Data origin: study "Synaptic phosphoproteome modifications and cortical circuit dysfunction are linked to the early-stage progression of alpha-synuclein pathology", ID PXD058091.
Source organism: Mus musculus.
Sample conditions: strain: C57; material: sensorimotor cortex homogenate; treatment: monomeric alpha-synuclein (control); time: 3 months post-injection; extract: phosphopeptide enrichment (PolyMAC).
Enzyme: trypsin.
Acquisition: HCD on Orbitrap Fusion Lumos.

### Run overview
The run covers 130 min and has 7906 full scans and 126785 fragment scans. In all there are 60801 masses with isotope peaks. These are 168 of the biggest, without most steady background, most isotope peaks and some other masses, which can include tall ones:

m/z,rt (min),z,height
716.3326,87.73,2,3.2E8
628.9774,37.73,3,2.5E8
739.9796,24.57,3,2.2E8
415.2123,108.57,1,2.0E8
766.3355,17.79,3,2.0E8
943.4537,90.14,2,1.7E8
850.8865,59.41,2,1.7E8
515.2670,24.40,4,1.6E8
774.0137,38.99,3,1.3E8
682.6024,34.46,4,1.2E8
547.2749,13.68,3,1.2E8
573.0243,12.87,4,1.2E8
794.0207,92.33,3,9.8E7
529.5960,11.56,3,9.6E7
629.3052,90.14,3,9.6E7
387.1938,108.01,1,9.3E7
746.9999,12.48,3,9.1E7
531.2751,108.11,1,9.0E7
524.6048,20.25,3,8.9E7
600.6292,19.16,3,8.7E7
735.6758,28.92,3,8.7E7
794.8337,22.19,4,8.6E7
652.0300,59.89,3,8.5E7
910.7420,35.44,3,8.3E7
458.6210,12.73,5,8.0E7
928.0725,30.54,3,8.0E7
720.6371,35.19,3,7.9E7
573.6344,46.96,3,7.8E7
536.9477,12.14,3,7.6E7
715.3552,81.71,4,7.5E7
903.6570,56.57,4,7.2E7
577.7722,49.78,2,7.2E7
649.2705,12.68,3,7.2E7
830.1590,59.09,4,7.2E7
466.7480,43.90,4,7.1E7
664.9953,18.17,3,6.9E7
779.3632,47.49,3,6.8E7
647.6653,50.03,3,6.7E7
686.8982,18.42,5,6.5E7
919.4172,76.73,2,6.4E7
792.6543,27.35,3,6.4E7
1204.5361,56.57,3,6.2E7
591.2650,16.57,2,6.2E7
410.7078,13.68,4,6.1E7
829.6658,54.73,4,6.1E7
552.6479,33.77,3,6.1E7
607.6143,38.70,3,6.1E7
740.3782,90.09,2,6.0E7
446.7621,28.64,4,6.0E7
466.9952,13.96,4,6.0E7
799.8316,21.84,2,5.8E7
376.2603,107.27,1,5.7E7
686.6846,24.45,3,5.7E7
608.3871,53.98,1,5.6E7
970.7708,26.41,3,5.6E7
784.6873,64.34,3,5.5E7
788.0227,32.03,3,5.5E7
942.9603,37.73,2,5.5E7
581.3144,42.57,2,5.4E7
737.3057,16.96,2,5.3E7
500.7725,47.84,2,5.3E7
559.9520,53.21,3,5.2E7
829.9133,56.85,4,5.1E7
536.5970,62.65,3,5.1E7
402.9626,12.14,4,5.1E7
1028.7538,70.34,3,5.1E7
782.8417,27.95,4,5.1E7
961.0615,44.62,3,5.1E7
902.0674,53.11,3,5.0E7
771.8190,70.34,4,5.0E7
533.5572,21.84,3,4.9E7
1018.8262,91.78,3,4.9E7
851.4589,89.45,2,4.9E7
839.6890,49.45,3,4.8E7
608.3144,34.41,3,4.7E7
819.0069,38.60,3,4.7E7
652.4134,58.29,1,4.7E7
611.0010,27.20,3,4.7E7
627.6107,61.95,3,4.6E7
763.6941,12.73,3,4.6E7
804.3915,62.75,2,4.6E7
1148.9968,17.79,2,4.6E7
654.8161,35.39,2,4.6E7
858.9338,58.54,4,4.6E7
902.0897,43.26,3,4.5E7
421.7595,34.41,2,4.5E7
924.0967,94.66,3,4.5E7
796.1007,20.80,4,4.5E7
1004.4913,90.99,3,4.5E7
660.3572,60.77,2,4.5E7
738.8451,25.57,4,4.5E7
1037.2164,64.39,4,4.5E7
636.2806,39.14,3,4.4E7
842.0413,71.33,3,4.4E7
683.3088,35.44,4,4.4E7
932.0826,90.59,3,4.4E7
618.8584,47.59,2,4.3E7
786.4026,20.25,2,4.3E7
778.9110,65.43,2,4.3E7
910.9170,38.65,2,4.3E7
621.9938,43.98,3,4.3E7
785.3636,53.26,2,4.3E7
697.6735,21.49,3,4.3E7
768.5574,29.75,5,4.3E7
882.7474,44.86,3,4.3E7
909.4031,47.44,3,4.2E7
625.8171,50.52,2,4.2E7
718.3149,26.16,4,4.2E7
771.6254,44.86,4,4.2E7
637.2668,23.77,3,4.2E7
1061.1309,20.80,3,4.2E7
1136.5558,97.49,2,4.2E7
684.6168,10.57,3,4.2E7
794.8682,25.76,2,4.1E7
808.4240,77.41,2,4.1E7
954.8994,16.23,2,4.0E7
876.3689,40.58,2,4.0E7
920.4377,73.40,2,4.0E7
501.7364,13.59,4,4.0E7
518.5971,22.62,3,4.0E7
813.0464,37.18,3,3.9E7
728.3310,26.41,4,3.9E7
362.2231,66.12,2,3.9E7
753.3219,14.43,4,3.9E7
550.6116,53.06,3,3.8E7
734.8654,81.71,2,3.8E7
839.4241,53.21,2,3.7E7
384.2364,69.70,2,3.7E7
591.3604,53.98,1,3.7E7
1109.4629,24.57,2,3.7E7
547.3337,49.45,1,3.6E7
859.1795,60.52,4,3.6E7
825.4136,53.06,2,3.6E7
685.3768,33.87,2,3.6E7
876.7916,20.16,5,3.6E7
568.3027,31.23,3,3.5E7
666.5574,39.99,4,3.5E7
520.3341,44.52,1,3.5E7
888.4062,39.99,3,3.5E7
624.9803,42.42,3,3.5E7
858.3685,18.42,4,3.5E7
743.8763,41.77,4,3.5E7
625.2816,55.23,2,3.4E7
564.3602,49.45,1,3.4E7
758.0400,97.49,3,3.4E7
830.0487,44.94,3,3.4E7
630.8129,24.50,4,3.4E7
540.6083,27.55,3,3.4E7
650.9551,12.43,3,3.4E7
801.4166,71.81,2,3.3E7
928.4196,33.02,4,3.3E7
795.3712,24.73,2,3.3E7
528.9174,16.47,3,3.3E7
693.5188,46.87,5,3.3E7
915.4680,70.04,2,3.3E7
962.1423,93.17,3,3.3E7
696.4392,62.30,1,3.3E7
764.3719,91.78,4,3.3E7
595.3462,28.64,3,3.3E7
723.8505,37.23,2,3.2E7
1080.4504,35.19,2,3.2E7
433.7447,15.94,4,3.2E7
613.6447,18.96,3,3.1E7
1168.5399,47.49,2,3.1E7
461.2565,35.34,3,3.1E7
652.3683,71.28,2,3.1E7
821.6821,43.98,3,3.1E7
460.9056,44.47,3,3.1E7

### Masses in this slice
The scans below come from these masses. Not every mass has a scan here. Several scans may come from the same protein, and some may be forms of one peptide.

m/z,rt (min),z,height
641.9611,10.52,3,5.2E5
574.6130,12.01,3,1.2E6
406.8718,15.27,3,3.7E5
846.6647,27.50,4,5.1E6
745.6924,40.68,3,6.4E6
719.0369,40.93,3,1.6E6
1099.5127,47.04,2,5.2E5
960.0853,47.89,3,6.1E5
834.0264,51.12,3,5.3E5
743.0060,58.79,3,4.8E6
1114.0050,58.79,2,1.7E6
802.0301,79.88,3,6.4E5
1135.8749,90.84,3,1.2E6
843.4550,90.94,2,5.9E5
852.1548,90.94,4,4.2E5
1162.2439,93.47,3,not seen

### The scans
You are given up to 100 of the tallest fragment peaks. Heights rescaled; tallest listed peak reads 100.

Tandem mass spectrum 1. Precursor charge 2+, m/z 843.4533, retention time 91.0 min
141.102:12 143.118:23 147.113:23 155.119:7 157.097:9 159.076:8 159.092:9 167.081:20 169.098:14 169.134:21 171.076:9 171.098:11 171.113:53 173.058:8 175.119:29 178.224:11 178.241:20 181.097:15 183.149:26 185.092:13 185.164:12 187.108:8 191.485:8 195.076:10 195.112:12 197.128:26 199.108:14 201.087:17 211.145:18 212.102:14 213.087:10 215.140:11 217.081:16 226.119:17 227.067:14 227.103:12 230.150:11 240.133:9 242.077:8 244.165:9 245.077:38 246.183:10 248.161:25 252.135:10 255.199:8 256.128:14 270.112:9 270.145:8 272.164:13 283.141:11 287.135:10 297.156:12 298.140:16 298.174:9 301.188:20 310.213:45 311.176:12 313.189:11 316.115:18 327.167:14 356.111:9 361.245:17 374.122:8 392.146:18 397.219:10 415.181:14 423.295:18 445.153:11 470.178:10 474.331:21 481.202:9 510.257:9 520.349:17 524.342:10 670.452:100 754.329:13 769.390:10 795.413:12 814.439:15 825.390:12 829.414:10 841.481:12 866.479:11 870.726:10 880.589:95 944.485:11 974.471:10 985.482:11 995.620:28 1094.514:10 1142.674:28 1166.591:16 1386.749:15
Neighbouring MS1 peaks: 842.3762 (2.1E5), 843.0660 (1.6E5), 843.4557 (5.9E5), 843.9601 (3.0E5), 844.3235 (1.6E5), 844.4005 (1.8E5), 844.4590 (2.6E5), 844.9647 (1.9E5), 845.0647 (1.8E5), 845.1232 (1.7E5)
Candidate peptides:
#1 VAEDEFDPIPVLITK: very high, 99%
Fragment matches:
143.118  a2
147.113  y1
171.113  b2
230.150  y2-H2O
248.161  y2
272.164  a3
310.213  internal-IPV
316.115  internal-AED
356.111  internal-EDE-H2O
361.245  y3
374.122  internal-EDE
392.146  internal-DEF
415.181  b4
423.295  internal-IPVL
474.331  y4
520.349  internal-PIPVL
524.342  internal-PVLIT
670.452  y6
880.589  y8
995.620  y9
1142.674  y10
1386.749  y12

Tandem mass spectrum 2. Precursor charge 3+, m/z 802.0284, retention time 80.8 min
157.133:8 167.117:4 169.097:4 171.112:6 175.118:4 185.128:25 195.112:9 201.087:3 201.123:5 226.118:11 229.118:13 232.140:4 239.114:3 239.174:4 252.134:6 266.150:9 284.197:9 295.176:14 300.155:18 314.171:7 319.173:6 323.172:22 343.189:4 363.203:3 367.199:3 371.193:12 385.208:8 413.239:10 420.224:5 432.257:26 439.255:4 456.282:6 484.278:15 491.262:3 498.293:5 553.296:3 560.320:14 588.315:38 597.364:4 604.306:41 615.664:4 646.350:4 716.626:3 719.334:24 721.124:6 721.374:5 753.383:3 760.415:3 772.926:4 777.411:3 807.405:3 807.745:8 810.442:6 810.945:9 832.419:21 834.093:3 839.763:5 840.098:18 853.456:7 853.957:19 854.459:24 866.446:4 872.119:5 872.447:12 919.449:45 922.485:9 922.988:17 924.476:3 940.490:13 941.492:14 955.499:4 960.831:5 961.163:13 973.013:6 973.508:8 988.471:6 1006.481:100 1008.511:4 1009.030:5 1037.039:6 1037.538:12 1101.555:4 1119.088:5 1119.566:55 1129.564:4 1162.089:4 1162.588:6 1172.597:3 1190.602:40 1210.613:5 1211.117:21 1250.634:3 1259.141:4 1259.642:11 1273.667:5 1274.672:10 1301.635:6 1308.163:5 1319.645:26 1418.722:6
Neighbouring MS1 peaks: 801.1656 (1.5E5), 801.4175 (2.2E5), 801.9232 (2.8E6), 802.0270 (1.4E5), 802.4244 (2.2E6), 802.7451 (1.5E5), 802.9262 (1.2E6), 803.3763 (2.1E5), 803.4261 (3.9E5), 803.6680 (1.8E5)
Candidate peptides:
#1 DVLGSEREQHLGC[+57.0215]GT[+79.9663]PGLEGGR: low, 55%
#2 DVLGS[+79.9663]EREQHLGC[+57.0215]GTPGLEGGR: very low, 35%
Localization is not certain.
Fragment matches for the first candidate:
175.118  y1
232.140  y2
266.150  y5²⁺
343.189  y7²⁺
367.199  b4-H2O
385.208  b4
588.315  y6
Another precursor seems to contribute: LAVEALSSLDGDLSGR (2+), giving b2 185.128, b3 284.197, y3 319.173, b4 413.239, y4 432.257, b5 484.278, b6 597.364, y6 604.306, y7 719.334, y8 832.419, y9 919.449, y10 1006.481, y11 1119.566, y12 1190.602, y13 1319.645, y14 1418.722

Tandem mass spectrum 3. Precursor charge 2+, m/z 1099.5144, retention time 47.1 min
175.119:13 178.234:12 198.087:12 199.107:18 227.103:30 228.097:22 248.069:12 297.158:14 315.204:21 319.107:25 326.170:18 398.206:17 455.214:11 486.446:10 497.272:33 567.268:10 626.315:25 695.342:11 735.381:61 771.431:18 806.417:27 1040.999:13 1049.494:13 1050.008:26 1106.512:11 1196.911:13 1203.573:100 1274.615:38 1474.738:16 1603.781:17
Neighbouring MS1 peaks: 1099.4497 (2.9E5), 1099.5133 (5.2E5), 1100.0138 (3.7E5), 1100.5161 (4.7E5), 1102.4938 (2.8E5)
Candidate peptides:
#1 T[+79.9663]VNTVESLAPGGADAPGPAEHK: moderate, 70%
#2 TVNT[+79.9663]VESLAPGGADAPGPAEHK: very low, 20%
Localization is not certain.
Fragment matches for the first candidate:
297.158  b3-H3PO4
398.206  b4-H3PO4
497.272  b5-H3PO4
626.315  b6-H3PO4
735.381  y7
806.417  y8
1049.494  y11
1106.512  y12
1203.573  y13
1274.615  y14
1474.738  y16
1603.781  y17

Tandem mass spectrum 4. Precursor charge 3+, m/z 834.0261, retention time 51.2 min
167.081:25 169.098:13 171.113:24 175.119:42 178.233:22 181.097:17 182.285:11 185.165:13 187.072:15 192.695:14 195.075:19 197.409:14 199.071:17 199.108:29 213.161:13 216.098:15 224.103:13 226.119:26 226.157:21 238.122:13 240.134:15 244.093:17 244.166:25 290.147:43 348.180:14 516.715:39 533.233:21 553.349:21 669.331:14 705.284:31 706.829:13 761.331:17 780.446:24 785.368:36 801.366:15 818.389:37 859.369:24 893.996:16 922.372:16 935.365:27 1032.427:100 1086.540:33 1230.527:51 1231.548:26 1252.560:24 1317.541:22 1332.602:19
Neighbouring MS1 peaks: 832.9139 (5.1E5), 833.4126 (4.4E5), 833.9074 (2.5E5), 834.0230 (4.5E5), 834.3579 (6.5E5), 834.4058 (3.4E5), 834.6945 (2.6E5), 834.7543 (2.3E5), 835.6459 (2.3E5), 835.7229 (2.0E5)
Candidate peptides:
#1 QSYGES[+79.9663]PQLLSPTPTEGDQDDR: moderate, 65%
#2 QSYGESPQLLS[+79.9663]PTPTEGDQDDR: very low, 20%
Localization is not certain.
Fragment matches for the first candidate:
171.113  internal-PT-CO
175.119  y1
181.097  internal-PT-H2O
187.072  internal-GE
199.071  b2-NH3
199.108  internal-PT
216.098  b2
226.119  internal-PQ
244.093  internal-DQ
290.147  y2
516.715  y9²⁺
533.233  y4
705.284  y6
706.829  y13-H2O²⁺
801.366  precursor-H3PO4³⁺
859.369  b8-H3PO4
935.365  y8
1032.427  y9
1230.527  y11
1317.541  y12

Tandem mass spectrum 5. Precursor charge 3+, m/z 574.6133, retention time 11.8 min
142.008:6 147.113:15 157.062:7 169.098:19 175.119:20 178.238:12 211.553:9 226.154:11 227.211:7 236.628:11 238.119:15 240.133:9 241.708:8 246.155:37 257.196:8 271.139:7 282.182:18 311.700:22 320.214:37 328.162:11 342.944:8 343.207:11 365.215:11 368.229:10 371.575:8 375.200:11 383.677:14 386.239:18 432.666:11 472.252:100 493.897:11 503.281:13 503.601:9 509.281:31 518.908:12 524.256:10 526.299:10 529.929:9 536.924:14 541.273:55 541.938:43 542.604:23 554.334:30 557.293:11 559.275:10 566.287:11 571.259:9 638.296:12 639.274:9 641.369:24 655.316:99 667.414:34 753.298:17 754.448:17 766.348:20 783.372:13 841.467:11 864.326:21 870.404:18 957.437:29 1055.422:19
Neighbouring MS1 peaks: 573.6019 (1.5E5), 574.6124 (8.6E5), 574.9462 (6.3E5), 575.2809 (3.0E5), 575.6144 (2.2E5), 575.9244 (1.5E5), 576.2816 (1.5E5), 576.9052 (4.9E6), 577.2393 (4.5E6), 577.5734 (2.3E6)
Candidate peptides:
#1 KKEPAISSQNS[+79.9663]PEAR: very high, 99%
Fragment matches:
169.098  internal-PA
175.119  y1
236.628  y4²⁺
246.155  y2
257.196  b2
271.139  y5-H3PO4²⁺
282.182  internal-PAI
328.162  y6-H3PO4²⁺
368.229  b3-H2O
375.200  y3
386.239  b3
432.666  y7-NH3²⁺
472.252  y4
541.273  y5-H3PO4
554.334  b5
655.316  y6-H3PO4
667.414  b6
753.298  y6
754.448  b7
783.372  y7-H3PO4
841.467  b8
864.326  y7-NH3
870.404  y8-H3PO4
957.437  y9-H3PO4
1055.422  y9

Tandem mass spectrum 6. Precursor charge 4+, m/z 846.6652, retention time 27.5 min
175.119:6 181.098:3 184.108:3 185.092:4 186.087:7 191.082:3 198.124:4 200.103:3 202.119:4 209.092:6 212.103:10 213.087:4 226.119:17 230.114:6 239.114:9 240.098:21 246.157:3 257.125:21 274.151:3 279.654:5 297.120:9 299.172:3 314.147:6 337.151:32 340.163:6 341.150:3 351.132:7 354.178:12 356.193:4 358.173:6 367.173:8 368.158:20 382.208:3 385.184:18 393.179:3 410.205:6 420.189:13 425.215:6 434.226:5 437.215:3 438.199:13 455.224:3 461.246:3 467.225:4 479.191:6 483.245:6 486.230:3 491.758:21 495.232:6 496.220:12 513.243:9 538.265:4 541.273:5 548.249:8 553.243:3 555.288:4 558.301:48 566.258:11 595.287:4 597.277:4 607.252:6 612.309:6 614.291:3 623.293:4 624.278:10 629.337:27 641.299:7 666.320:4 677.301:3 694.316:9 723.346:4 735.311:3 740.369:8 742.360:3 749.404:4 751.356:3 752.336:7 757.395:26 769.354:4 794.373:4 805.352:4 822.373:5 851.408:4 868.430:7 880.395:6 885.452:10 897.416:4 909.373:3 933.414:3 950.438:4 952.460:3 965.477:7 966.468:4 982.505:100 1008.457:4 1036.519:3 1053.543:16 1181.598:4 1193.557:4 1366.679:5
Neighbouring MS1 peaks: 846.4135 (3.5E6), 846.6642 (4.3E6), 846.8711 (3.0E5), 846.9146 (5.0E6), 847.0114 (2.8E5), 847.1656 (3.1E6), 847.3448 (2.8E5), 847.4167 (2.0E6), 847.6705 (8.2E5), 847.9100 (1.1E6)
Candidate peptides:
#1 QQQQQQQQQQQQQQQHSAVLAVSPSQNPR: high, 90%
Fragment matches:
175.119  y1
239.114  b2-H2O
240.098  b2-NH3
257.125  b2
340.163  internal-QNP
367.173  b3-H2O
368.158  b3-NH3
385.184  b3
434.226  y8-NH3²⁺
495.232  b4-H2O
496.220  b4-NH3
513.243  b4
623.293  b5-H2O
624.278  b5-NH3
641.299  b5
751.356  b6-H2O
752.336  b6-NH3
769.354  b6
880.395  b7-NH3
897.416  b7
1008.457  b8-NH3

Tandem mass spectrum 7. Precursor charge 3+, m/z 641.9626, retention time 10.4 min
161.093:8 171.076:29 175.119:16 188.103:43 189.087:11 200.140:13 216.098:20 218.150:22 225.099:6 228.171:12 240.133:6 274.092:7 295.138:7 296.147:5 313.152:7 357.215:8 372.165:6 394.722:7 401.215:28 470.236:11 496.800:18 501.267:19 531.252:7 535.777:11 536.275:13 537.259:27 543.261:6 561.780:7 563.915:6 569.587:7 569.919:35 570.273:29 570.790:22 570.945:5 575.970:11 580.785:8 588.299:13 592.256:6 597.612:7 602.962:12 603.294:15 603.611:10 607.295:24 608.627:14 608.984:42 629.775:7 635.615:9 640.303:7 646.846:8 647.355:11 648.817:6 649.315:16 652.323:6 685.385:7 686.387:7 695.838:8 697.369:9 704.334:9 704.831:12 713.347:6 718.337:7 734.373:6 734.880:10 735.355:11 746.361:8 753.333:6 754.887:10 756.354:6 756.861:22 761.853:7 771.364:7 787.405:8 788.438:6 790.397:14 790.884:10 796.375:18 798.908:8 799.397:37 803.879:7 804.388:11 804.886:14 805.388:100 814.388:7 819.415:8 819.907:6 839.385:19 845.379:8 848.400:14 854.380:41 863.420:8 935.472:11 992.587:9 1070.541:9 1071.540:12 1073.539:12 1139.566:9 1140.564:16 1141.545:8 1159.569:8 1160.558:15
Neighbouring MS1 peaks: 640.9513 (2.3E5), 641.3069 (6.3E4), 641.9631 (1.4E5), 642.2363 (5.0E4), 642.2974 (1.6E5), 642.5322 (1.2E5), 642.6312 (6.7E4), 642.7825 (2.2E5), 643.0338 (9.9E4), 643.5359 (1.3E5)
Candidate peptides:
#1 TSEDTSSGS[+79.9663]PPKKSPGGPK: moderate, 65%
#2 TSEDTSS[+79.9663]GSPPKKSPGGPK: very low, 20%
Localization is not certain.
Fragment matches for the first candidate:
161.093  a2
171.076  b2-H2O
189.087  b2
496.800  y10²⁺
646.846  y14-H3PO4²⁺
652.323  y13²⁺
695.838  y14²⁺
697.369  y15-H3PO4²⁺
746.361  y15²⁺
754.887  y16-H3PO4²⁺
803.879  y16²⁺
804.388  y16²⁺ M+1
804.886  y16²⁺ M+2
819.415  y17-H3PO4²⁺
992.587  y10

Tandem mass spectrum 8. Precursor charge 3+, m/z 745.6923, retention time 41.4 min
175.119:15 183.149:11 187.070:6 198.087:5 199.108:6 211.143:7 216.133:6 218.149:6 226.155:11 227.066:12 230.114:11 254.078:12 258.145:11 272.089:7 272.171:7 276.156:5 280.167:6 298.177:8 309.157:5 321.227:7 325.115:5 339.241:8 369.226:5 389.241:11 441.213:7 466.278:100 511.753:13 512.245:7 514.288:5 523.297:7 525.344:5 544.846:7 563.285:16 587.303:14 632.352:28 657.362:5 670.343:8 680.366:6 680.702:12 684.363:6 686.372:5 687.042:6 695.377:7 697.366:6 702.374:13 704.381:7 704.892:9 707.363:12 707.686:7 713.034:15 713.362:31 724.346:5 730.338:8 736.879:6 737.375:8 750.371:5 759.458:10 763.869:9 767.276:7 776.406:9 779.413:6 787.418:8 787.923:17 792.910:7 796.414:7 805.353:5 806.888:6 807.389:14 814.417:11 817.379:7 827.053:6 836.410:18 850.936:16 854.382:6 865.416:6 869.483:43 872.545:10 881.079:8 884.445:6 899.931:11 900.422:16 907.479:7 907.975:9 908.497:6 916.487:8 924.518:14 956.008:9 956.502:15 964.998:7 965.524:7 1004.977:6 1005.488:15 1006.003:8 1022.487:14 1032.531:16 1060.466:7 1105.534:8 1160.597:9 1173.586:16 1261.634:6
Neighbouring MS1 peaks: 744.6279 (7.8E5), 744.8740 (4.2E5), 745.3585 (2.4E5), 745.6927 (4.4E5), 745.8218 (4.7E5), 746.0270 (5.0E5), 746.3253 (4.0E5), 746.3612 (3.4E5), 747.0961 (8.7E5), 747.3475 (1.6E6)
Candidate peptides:
#1 KPLSVSPSTDGLRS[+79.9663]PS[+79.9663]PPPR: moderate, 80%
#2 KPLSVS[+79.9663]PSTDGLRSPS[+79.9663]PPPR: very low, 10%
Localization is not certain.
Fragment matches for the first candidate:
175.119  y1
226.155  b2
272.171  y2
298.177  b6-NH3²⁺
321.227  b3-H2O
339.241  b3
369.226  y3
466.278  y4
525.344  b5
563.285  y10-H3PO4²⁺
632.352  y6-H3PO4
704.381  b14-H3PO4²⁺
713.034  precursor-H3PO4³⁺
713.362  precursor-H3PO4³⁺ M+1
730.338  y6
806.888  y15-H3PO4²⁺
836.410  b16-H3PO4²⁺
899.931  y17-H3PO4²⁺
1004.977  y19-H3PO4²⁺

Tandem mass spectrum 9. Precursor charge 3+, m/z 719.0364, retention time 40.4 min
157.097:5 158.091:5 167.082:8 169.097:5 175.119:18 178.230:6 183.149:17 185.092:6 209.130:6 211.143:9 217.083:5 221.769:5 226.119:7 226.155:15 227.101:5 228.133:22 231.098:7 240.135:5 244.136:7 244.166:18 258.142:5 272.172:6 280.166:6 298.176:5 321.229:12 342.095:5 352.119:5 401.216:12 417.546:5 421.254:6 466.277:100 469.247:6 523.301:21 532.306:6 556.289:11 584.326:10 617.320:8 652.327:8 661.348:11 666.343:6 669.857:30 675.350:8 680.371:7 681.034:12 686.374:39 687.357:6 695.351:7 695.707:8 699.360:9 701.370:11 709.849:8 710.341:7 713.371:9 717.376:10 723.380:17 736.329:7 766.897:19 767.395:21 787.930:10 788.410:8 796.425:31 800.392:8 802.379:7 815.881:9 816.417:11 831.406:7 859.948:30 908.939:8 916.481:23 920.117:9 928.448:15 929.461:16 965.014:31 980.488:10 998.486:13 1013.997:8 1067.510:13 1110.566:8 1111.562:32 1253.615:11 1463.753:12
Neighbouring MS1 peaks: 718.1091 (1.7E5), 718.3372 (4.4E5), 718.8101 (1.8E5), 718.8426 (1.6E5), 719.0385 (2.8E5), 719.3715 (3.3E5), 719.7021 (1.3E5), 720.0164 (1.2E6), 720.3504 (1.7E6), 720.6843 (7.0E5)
Candidate peptides:
#1 KPLSVSPSTDGLRSPS[+79.9663]PPPR: moderate, 65%
#2 KPLSVSPSTDGLRS[+79.9663]PSPPPR: very low, 20%
#3 KPLSVSPS[+79.9663]TDGLRSPSPPPR: very low, 10%
Localization is not certain.
Fragment matches for the first candidate:
157.097  internal-SP-CO
158.091  y1-NH3
167.082  internal-SP-H2O
175.119  y1
183.149  internal-PL-CO
185.092  internal-SP
209.130  b2-NH3
211.143  internal-PL
217.083  internal-TD
226.155  b2
272.172  y2
298.176  b6-NH3²⁺
321.229  b3-H2O
466.277  y4
523.301  y10-H3PO4²⁺
686.374  precursor-H3PO4³⁺
723.380  y14-H3PO4²⁺
766.897  y15-H3PO4²⁺
767.395  y15-H3PO4²⁺ M+1
796.425  b16-H3PO4²⁺
815.881  y15²⁺
859.948  y17-H3PO4²⁺
908.939  y17²⁺
916.481  y18-H3PO4²⁺
965.014  y19-H3PO4²⁺
1013.997  y19²⁺

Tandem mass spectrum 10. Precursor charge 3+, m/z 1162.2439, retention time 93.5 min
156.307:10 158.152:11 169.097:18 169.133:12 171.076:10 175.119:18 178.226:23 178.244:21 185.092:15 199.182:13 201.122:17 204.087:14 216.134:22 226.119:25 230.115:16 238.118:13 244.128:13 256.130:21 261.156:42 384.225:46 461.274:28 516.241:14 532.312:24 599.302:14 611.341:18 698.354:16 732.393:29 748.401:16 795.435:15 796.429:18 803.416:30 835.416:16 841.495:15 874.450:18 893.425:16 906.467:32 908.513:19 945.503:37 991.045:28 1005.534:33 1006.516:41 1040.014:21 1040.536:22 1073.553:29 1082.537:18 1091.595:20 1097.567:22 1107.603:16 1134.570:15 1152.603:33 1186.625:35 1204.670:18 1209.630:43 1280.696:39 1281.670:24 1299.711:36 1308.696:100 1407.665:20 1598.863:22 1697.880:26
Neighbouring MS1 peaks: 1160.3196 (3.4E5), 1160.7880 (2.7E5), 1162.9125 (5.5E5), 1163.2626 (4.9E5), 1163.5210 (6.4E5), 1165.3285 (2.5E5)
Candidate peptides:
#1 ILS[+79.9663]DVTHSAVFGVPASKS[+79.9663]TQLLQAAAAEASLNK: very low, 30%
#2 ILS[+79.9663]DVTHSAVFGVPAS[+79.9663]KSTQLLQAAAAEASLNK: very low, 25%
#3 ILSDVT[+79.9663]HSAVFGVPASKS[+79.9663]TQLLQAAAAEASLNK: very low, 10%
#4 ILSDVT[+79.9663]HSAVFGVPAS[+79.9663]KSTQLLQAAAAEASLNK: very low, 10%
Localization is not certain.
Fragment matches for the first candidate:
169.097  internal-PA
199.182  a2
201.122  internal-VT
216.134  internal-SK
238.118  internal-PAS-H2O
244.128  y2-NH3
256.130  internal-PAS
261.156  y2
384.225  internal-PASK
461.274  y4
532.312  y5
611.341  b6-H3PO4
732.393  y7
748.401  b7-H3PO4
803.416  y8
835.416  b8-H3PO4
874.450  y9
906.467  b9-H3PO4
945.503  y10
991.045  y20-H3PO4²⁺
1005.534  b10-H3PO4
1040.014  y20²⁺
1073.553  y11
1152.603  b11-H3PO4
1186.625  y12
1209.630  b12-H3PO4
1299.711  y13
1308.696  b13-H3PO4

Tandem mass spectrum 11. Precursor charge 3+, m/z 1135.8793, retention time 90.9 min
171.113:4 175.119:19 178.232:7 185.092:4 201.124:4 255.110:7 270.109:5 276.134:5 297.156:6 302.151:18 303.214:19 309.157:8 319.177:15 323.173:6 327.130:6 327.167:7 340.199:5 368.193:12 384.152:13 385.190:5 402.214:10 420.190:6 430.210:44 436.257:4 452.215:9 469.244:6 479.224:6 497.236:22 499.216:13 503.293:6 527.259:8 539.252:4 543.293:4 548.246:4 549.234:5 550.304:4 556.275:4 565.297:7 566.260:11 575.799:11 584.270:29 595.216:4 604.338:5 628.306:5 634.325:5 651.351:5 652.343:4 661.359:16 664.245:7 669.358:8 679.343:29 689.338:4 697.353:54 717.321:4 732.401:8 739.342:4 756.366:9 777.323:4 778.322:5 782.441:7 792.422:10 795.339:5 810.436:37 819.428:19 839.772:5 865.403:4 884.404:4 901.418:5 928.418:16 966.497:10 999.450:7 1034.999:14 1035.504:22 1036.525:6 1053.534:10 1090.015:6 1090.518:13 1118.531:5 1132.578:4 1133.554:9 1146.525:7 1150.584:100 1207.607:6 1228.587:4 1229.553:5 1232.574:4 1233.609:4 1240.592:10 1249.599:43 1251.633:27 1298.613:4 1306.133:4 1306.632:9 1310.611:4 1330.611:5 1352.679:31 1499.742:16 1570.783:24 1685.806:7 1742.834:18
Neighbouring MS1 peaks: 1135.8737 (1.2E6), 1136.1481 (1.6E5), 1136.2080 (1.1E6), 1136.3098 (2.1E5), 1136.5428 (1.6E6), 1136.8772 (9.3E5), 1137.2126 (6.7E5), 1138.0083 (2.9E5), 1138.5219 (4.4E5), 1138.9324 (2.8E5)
Candidate peptides:
#1 LGGS[+79.9663]AESLIPGFQPTQGDAFTTPSFSAGTAEKR: high, 95%
Fragment matches:
171.113  b2
175.119  y1
185.092  internal-PS
201.124  internal-SL
276.134  internal-FQ
297.156  b4-H3PO4
302.151  internal-PGF
303.214  y2
309.157  internal-QPT-H2O
327.167  internal-QPT
368.193  b5-H3PO4
430.210  internal-PGFQ
497.236  b6-H3PO4
499.216  internal-PTQGD
503.293  y4
527.259  internal-PGFQP
575.799  y11²⁺
584.270  b7-H3PO4
595.216  b6
604.338  y5
628.306  internal-PGFQPT
661.359  y6
664.245  b7-H2O
697.353  b8-H3PO4
732.401  y7
777.323  b8-H2O
795.339  b8
810.436  b9-H3PO4
819.428  y8
966.497  y9
1034.999  y20²⁺
1035.504  y10-H2O
1053.534  y10
1090.015  y21-H2O²⁺
1090.518  y21-NH3²⁺
1132.578  y11-H2O
1133.554  y11-NH3
1150.584  y11
1233.609  y12-H2O
1240.592  y24-H2O²⁺
1249.599  y24²⁺
1251.633  y12
1306.133  y25²⁺
1306.632  y25²⁺ M+1
1352.679  y13
1499.742  y14
1570.783  y15
1685.806  y16
1742.834  y17

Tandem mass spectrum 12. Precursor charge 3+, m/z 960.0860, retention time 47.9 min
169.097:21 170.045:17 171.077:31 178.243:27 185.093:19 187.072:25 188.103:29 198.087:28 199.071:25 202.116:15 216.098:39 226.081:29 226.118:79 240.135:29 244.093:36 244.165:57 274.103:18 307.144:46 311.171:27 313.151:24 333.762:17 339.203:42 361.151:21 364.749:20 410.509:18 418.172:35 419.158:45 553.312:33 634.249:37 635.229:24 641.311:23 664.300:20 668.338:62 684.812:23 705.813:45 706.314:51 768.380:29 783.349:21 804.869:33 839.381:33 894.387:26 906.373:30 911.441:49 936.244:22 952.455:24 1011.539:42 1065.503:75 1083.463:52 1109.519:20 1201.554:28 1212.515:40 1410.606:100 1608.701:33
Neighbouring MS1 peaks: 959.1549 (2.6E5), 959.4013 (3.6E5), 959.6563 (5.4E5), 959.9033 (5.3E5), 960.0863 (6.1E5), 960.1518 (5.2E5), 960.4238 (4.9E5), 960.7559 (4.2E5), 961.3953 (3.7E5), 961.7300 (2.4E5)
Candidate peptides:
#1 QSYGESPQLLS[+79.9663]PTPTEGDQDDRSYK: high, 90%
Fragment matches:
185.093  internal-SP
187.072  internal-GE
188.103  a2
198.087  b2-H2O
199.071  b2-NH3
216.098  b2
226.118  internal-PQ
244.093  internal-DQ
274.103  internal-GES
313.151  internal-SPQ
339.203  internal-PQL
361.151  b3-H2O
418.172  b4-H2O
419.158  b4-NH3
553.312  y4
634.249  b6-H2O
635.229  b6-NH3
668.338  y5
705.813  y12²⁺
706.314  y12²⁺ M+1
783.349  y6
804.869  y14²⁺
839.381  y15-H3PO4²⁺
894.387  y7-NH3
952.455  y17-H3PO4²⁺
1083.463  y9
1201.554  y22-H3PO4²⁺
1212.515  y10
1410.606  y12
1608.701  y14

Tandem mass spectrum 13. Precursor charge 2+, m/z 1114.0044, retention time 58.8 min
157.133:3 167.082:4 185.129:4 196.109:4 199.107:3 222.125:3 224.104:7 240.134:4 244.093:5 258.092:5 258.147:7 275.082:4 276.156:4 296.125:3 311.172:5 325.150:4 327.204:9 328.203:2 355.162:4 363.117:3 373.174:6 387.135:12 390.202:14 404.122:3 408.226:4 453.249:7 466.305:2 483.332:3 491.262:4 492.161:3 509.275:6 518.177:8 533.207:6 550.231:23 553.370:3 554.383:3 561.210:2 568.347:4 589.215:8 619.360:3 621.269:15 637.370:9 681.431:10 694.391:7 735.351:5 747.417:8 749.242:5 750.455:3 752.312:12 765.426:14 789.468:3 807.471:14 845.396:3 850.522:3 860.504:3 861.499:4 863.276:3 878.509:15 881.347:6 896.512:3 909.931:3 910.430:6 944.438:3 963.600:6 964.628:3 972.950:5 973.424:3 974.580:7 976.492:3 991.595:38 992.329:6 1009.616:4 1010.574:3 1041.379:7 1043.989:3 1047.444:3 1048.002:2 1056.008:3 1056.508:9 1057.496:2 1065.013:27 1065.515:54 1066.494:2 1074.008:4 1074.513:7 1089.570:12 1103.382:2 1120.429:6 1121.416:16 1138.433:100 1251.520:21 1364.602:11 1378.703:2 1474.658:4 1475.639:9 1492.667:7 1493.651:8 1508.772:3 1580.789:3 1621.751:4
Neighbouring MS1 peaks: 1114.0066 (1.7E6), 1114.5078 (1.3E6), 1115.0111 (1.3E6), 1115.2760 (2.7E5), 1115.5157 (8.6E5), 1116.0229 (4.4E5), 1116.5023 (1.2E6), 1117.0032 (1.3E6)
Candidate peptides:
#1 ALGS[+79.9663]PTKQLLPC[+57.0215]EMAC[+57.0215]NEK: very high, 98%
Fragment matches:
157.133  a2
185.129  b2
199.107  internal-PT
244.093  internal-NE
258.092  internal-PC[+57.0215]
258.147  y2-H2O
275.082  internal-C[+57.0215]N
276.156  y2
311.172  b4-H3PO4
327.204  internal-PTK
363.117  internal-MAC[+57.0215]
373.174  y3-NH3
387.135  internal-PC[+57.0215]E
390.202  y3
404.122  internal-C[+57.0215]NE
408.226  b5-H3PO4
483.332  internal-KQLL
492.161  internal-C[+57.0215]EMA
509.275  b6-H3PO4
518.177  internal-PC[+57.0215]EM
533.207  y4-NH3
550.231  y4
561.210  y9-NH3²⁺
568.347  internal-PTKQL
589.215  internal-PC[+57.0215]EMA
621.269  y5
637.370  b7-H3PO4
681.431  internal-PTKQLL
735.351  b7
749.242  internal-PC[+57.0215]EMAC[+57.0215]
752.312  y6
765.426  b8-H3PO4
845.396  b8-H2O
878.509  b9-H3PO4
881.347  y7
909.931  y15²⁺
910.430  y15²⁺ M+1
944.438  y16-H3PO4²⁺
972.950  y17-H3PO4²⁺
976.492  b9
991.595  b10-H3PO4
1041.379  y8
1065.013  precursor-H3PO4²⁺
1065.515  precursor-H3PO4²⁺ M+1
1089.570  b10
1120.429  y9-H2O
1121.416  y9-NH3
1138.433  y9
1251.520  y10
1364.602  y11
1474.658  y12-H2O
1475.639  y12-NH3
1492.667  y12
1508.772  b14-H3PO4

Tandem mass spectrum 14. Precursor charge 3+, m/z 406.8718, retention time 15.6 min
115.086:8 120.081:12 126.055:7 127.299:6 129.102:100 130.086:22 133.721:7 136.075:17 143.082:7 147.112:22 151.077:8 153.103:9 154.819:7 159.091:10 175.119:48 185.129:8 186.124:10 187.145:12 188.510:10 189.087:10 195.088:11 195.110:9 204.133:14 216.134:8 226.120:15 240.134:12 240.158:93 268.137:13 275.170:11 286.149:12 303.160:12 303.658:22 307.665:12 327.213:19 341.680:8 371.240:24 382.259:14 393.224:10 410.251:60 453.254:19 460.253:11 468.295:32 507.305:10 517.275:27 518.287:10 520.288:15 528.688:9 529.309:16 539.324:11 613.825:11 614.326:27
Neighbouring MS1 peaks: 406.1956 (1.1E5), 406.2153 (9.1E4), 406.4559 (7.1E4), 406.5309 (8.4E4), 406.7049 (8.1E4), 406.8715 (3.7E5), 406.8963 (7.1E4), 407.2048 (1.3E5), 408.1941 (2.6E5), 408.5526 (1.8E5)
Candidate peptides:
#1 RLGT[+79.9663]PPGGGAAGK: very high, 99%
Fragment matches:
129.102  y1-H2O
130.086  y1-NH3
147.112  y1
186.124  y2-H2O
204.133  y2
275.170  y3
307.665  y8²⁺
327.213  b3
410.251  b4-H3PO4
460.253  y6
507.305  b5-H3PO4
517.275  y7
614.326  y8

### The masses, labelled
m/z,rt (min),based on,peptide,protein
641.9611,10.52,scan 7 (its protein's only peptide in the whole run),TSEDTSSGS[+79.9663]PPKKSPGGPK (site uncertain),Api5 (rests on one peptide)
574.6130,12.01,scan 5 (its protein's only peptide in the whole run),KKEPAISSQNS[+79.9663]PEAR,Tcea1 (rests on one peptide)
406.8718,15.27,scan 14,RLGT[+79.9663]PPGGGAAGK,Hcn1
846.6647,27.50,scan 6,QQQQQQQQQQQQQQQHSAVLAVSPSQNPR,Kmt2d
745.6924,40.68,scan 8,KPLSVSPSTDGLRS[+79.9663]PS[+79.9663]PPPR (site uncertain),Sorbs2 (or a close relative)
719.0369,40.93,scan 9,KPLSVSPSTDGLRSPS[+79.9663]PPPR (site uncertain),Sorbs2 (or a close relative)
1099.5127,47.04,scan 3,T[+79.9663]VNTVESLAPGGADAPGPAEHK (site uncertain),Otud7a
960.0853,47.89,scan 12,QSYGESPQLLS[+79.9663]PTPTEGDQDDRSYK,Ablim2 (or a close relative)
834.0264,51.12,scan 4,QSYGES[+79.9663]PQLLSPTPTEGDQDDR (site uncertain),Ablim2 (or a close relative)
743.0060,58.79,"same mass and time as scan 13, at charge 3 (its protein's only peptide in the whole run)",ALGS[+79.9663]PTKQLLPC[+57.0215]EMAC[+57.0215]NEK,Nans (rests on one peptide)
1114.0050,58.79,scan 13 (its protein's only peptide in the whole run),ALGS[+79.9663]PTKQLLPC[+57.0215]EMAC[+57.0215]NEK,Nans (rests on one peptide)
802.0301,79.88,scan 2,DVLGSEREQHLGC[+57.0215]GT[+79.9663]PGLEGGR (site uncertain),Kmt2d
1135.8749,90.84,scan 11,LGGS[+79.9663]AESLIPGFQPTQGDAFTTPSFSAGTAEKR,Aak1
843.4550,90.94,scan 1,VAEDEFDPIPVLITK,Aak1
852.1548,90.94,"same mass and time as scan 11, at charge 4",LGGS[+79.9663]AESLIPGFQPTQGDAFTTPSFSAGTAEKR,Aak1
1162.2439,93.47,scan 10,ILS[+79.9663]DVTHSAVFGVPASKS[+79.9663]TQLLQAAAAEASLNK (only a guess),"Aak1, if the peptide is right"

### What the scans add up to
- Scans 1 and 11: 2 peptides of AP2-associated protein kinase 1 (Aak1, Q3UHJ0). These scans cover residues 726-758 and 911-925 of its 959 residues. Scan 10 may belong here too.
- Scans 2 and 6: 2 peptides of Histone-lysine N-methyltransferase 2D (Kmt2d, Q6PDK2). These scans cover residues 1854-1875 and 3596-3624 of its 5588 residues.
- Scans 4 and 12: 2 peptides of Isoform 4 of Actin-binding LIM protein 2 (Ablim2, Q8BL65-4). These scans cover residues 346-370 of its 617 residues. Each could also come from a close relative.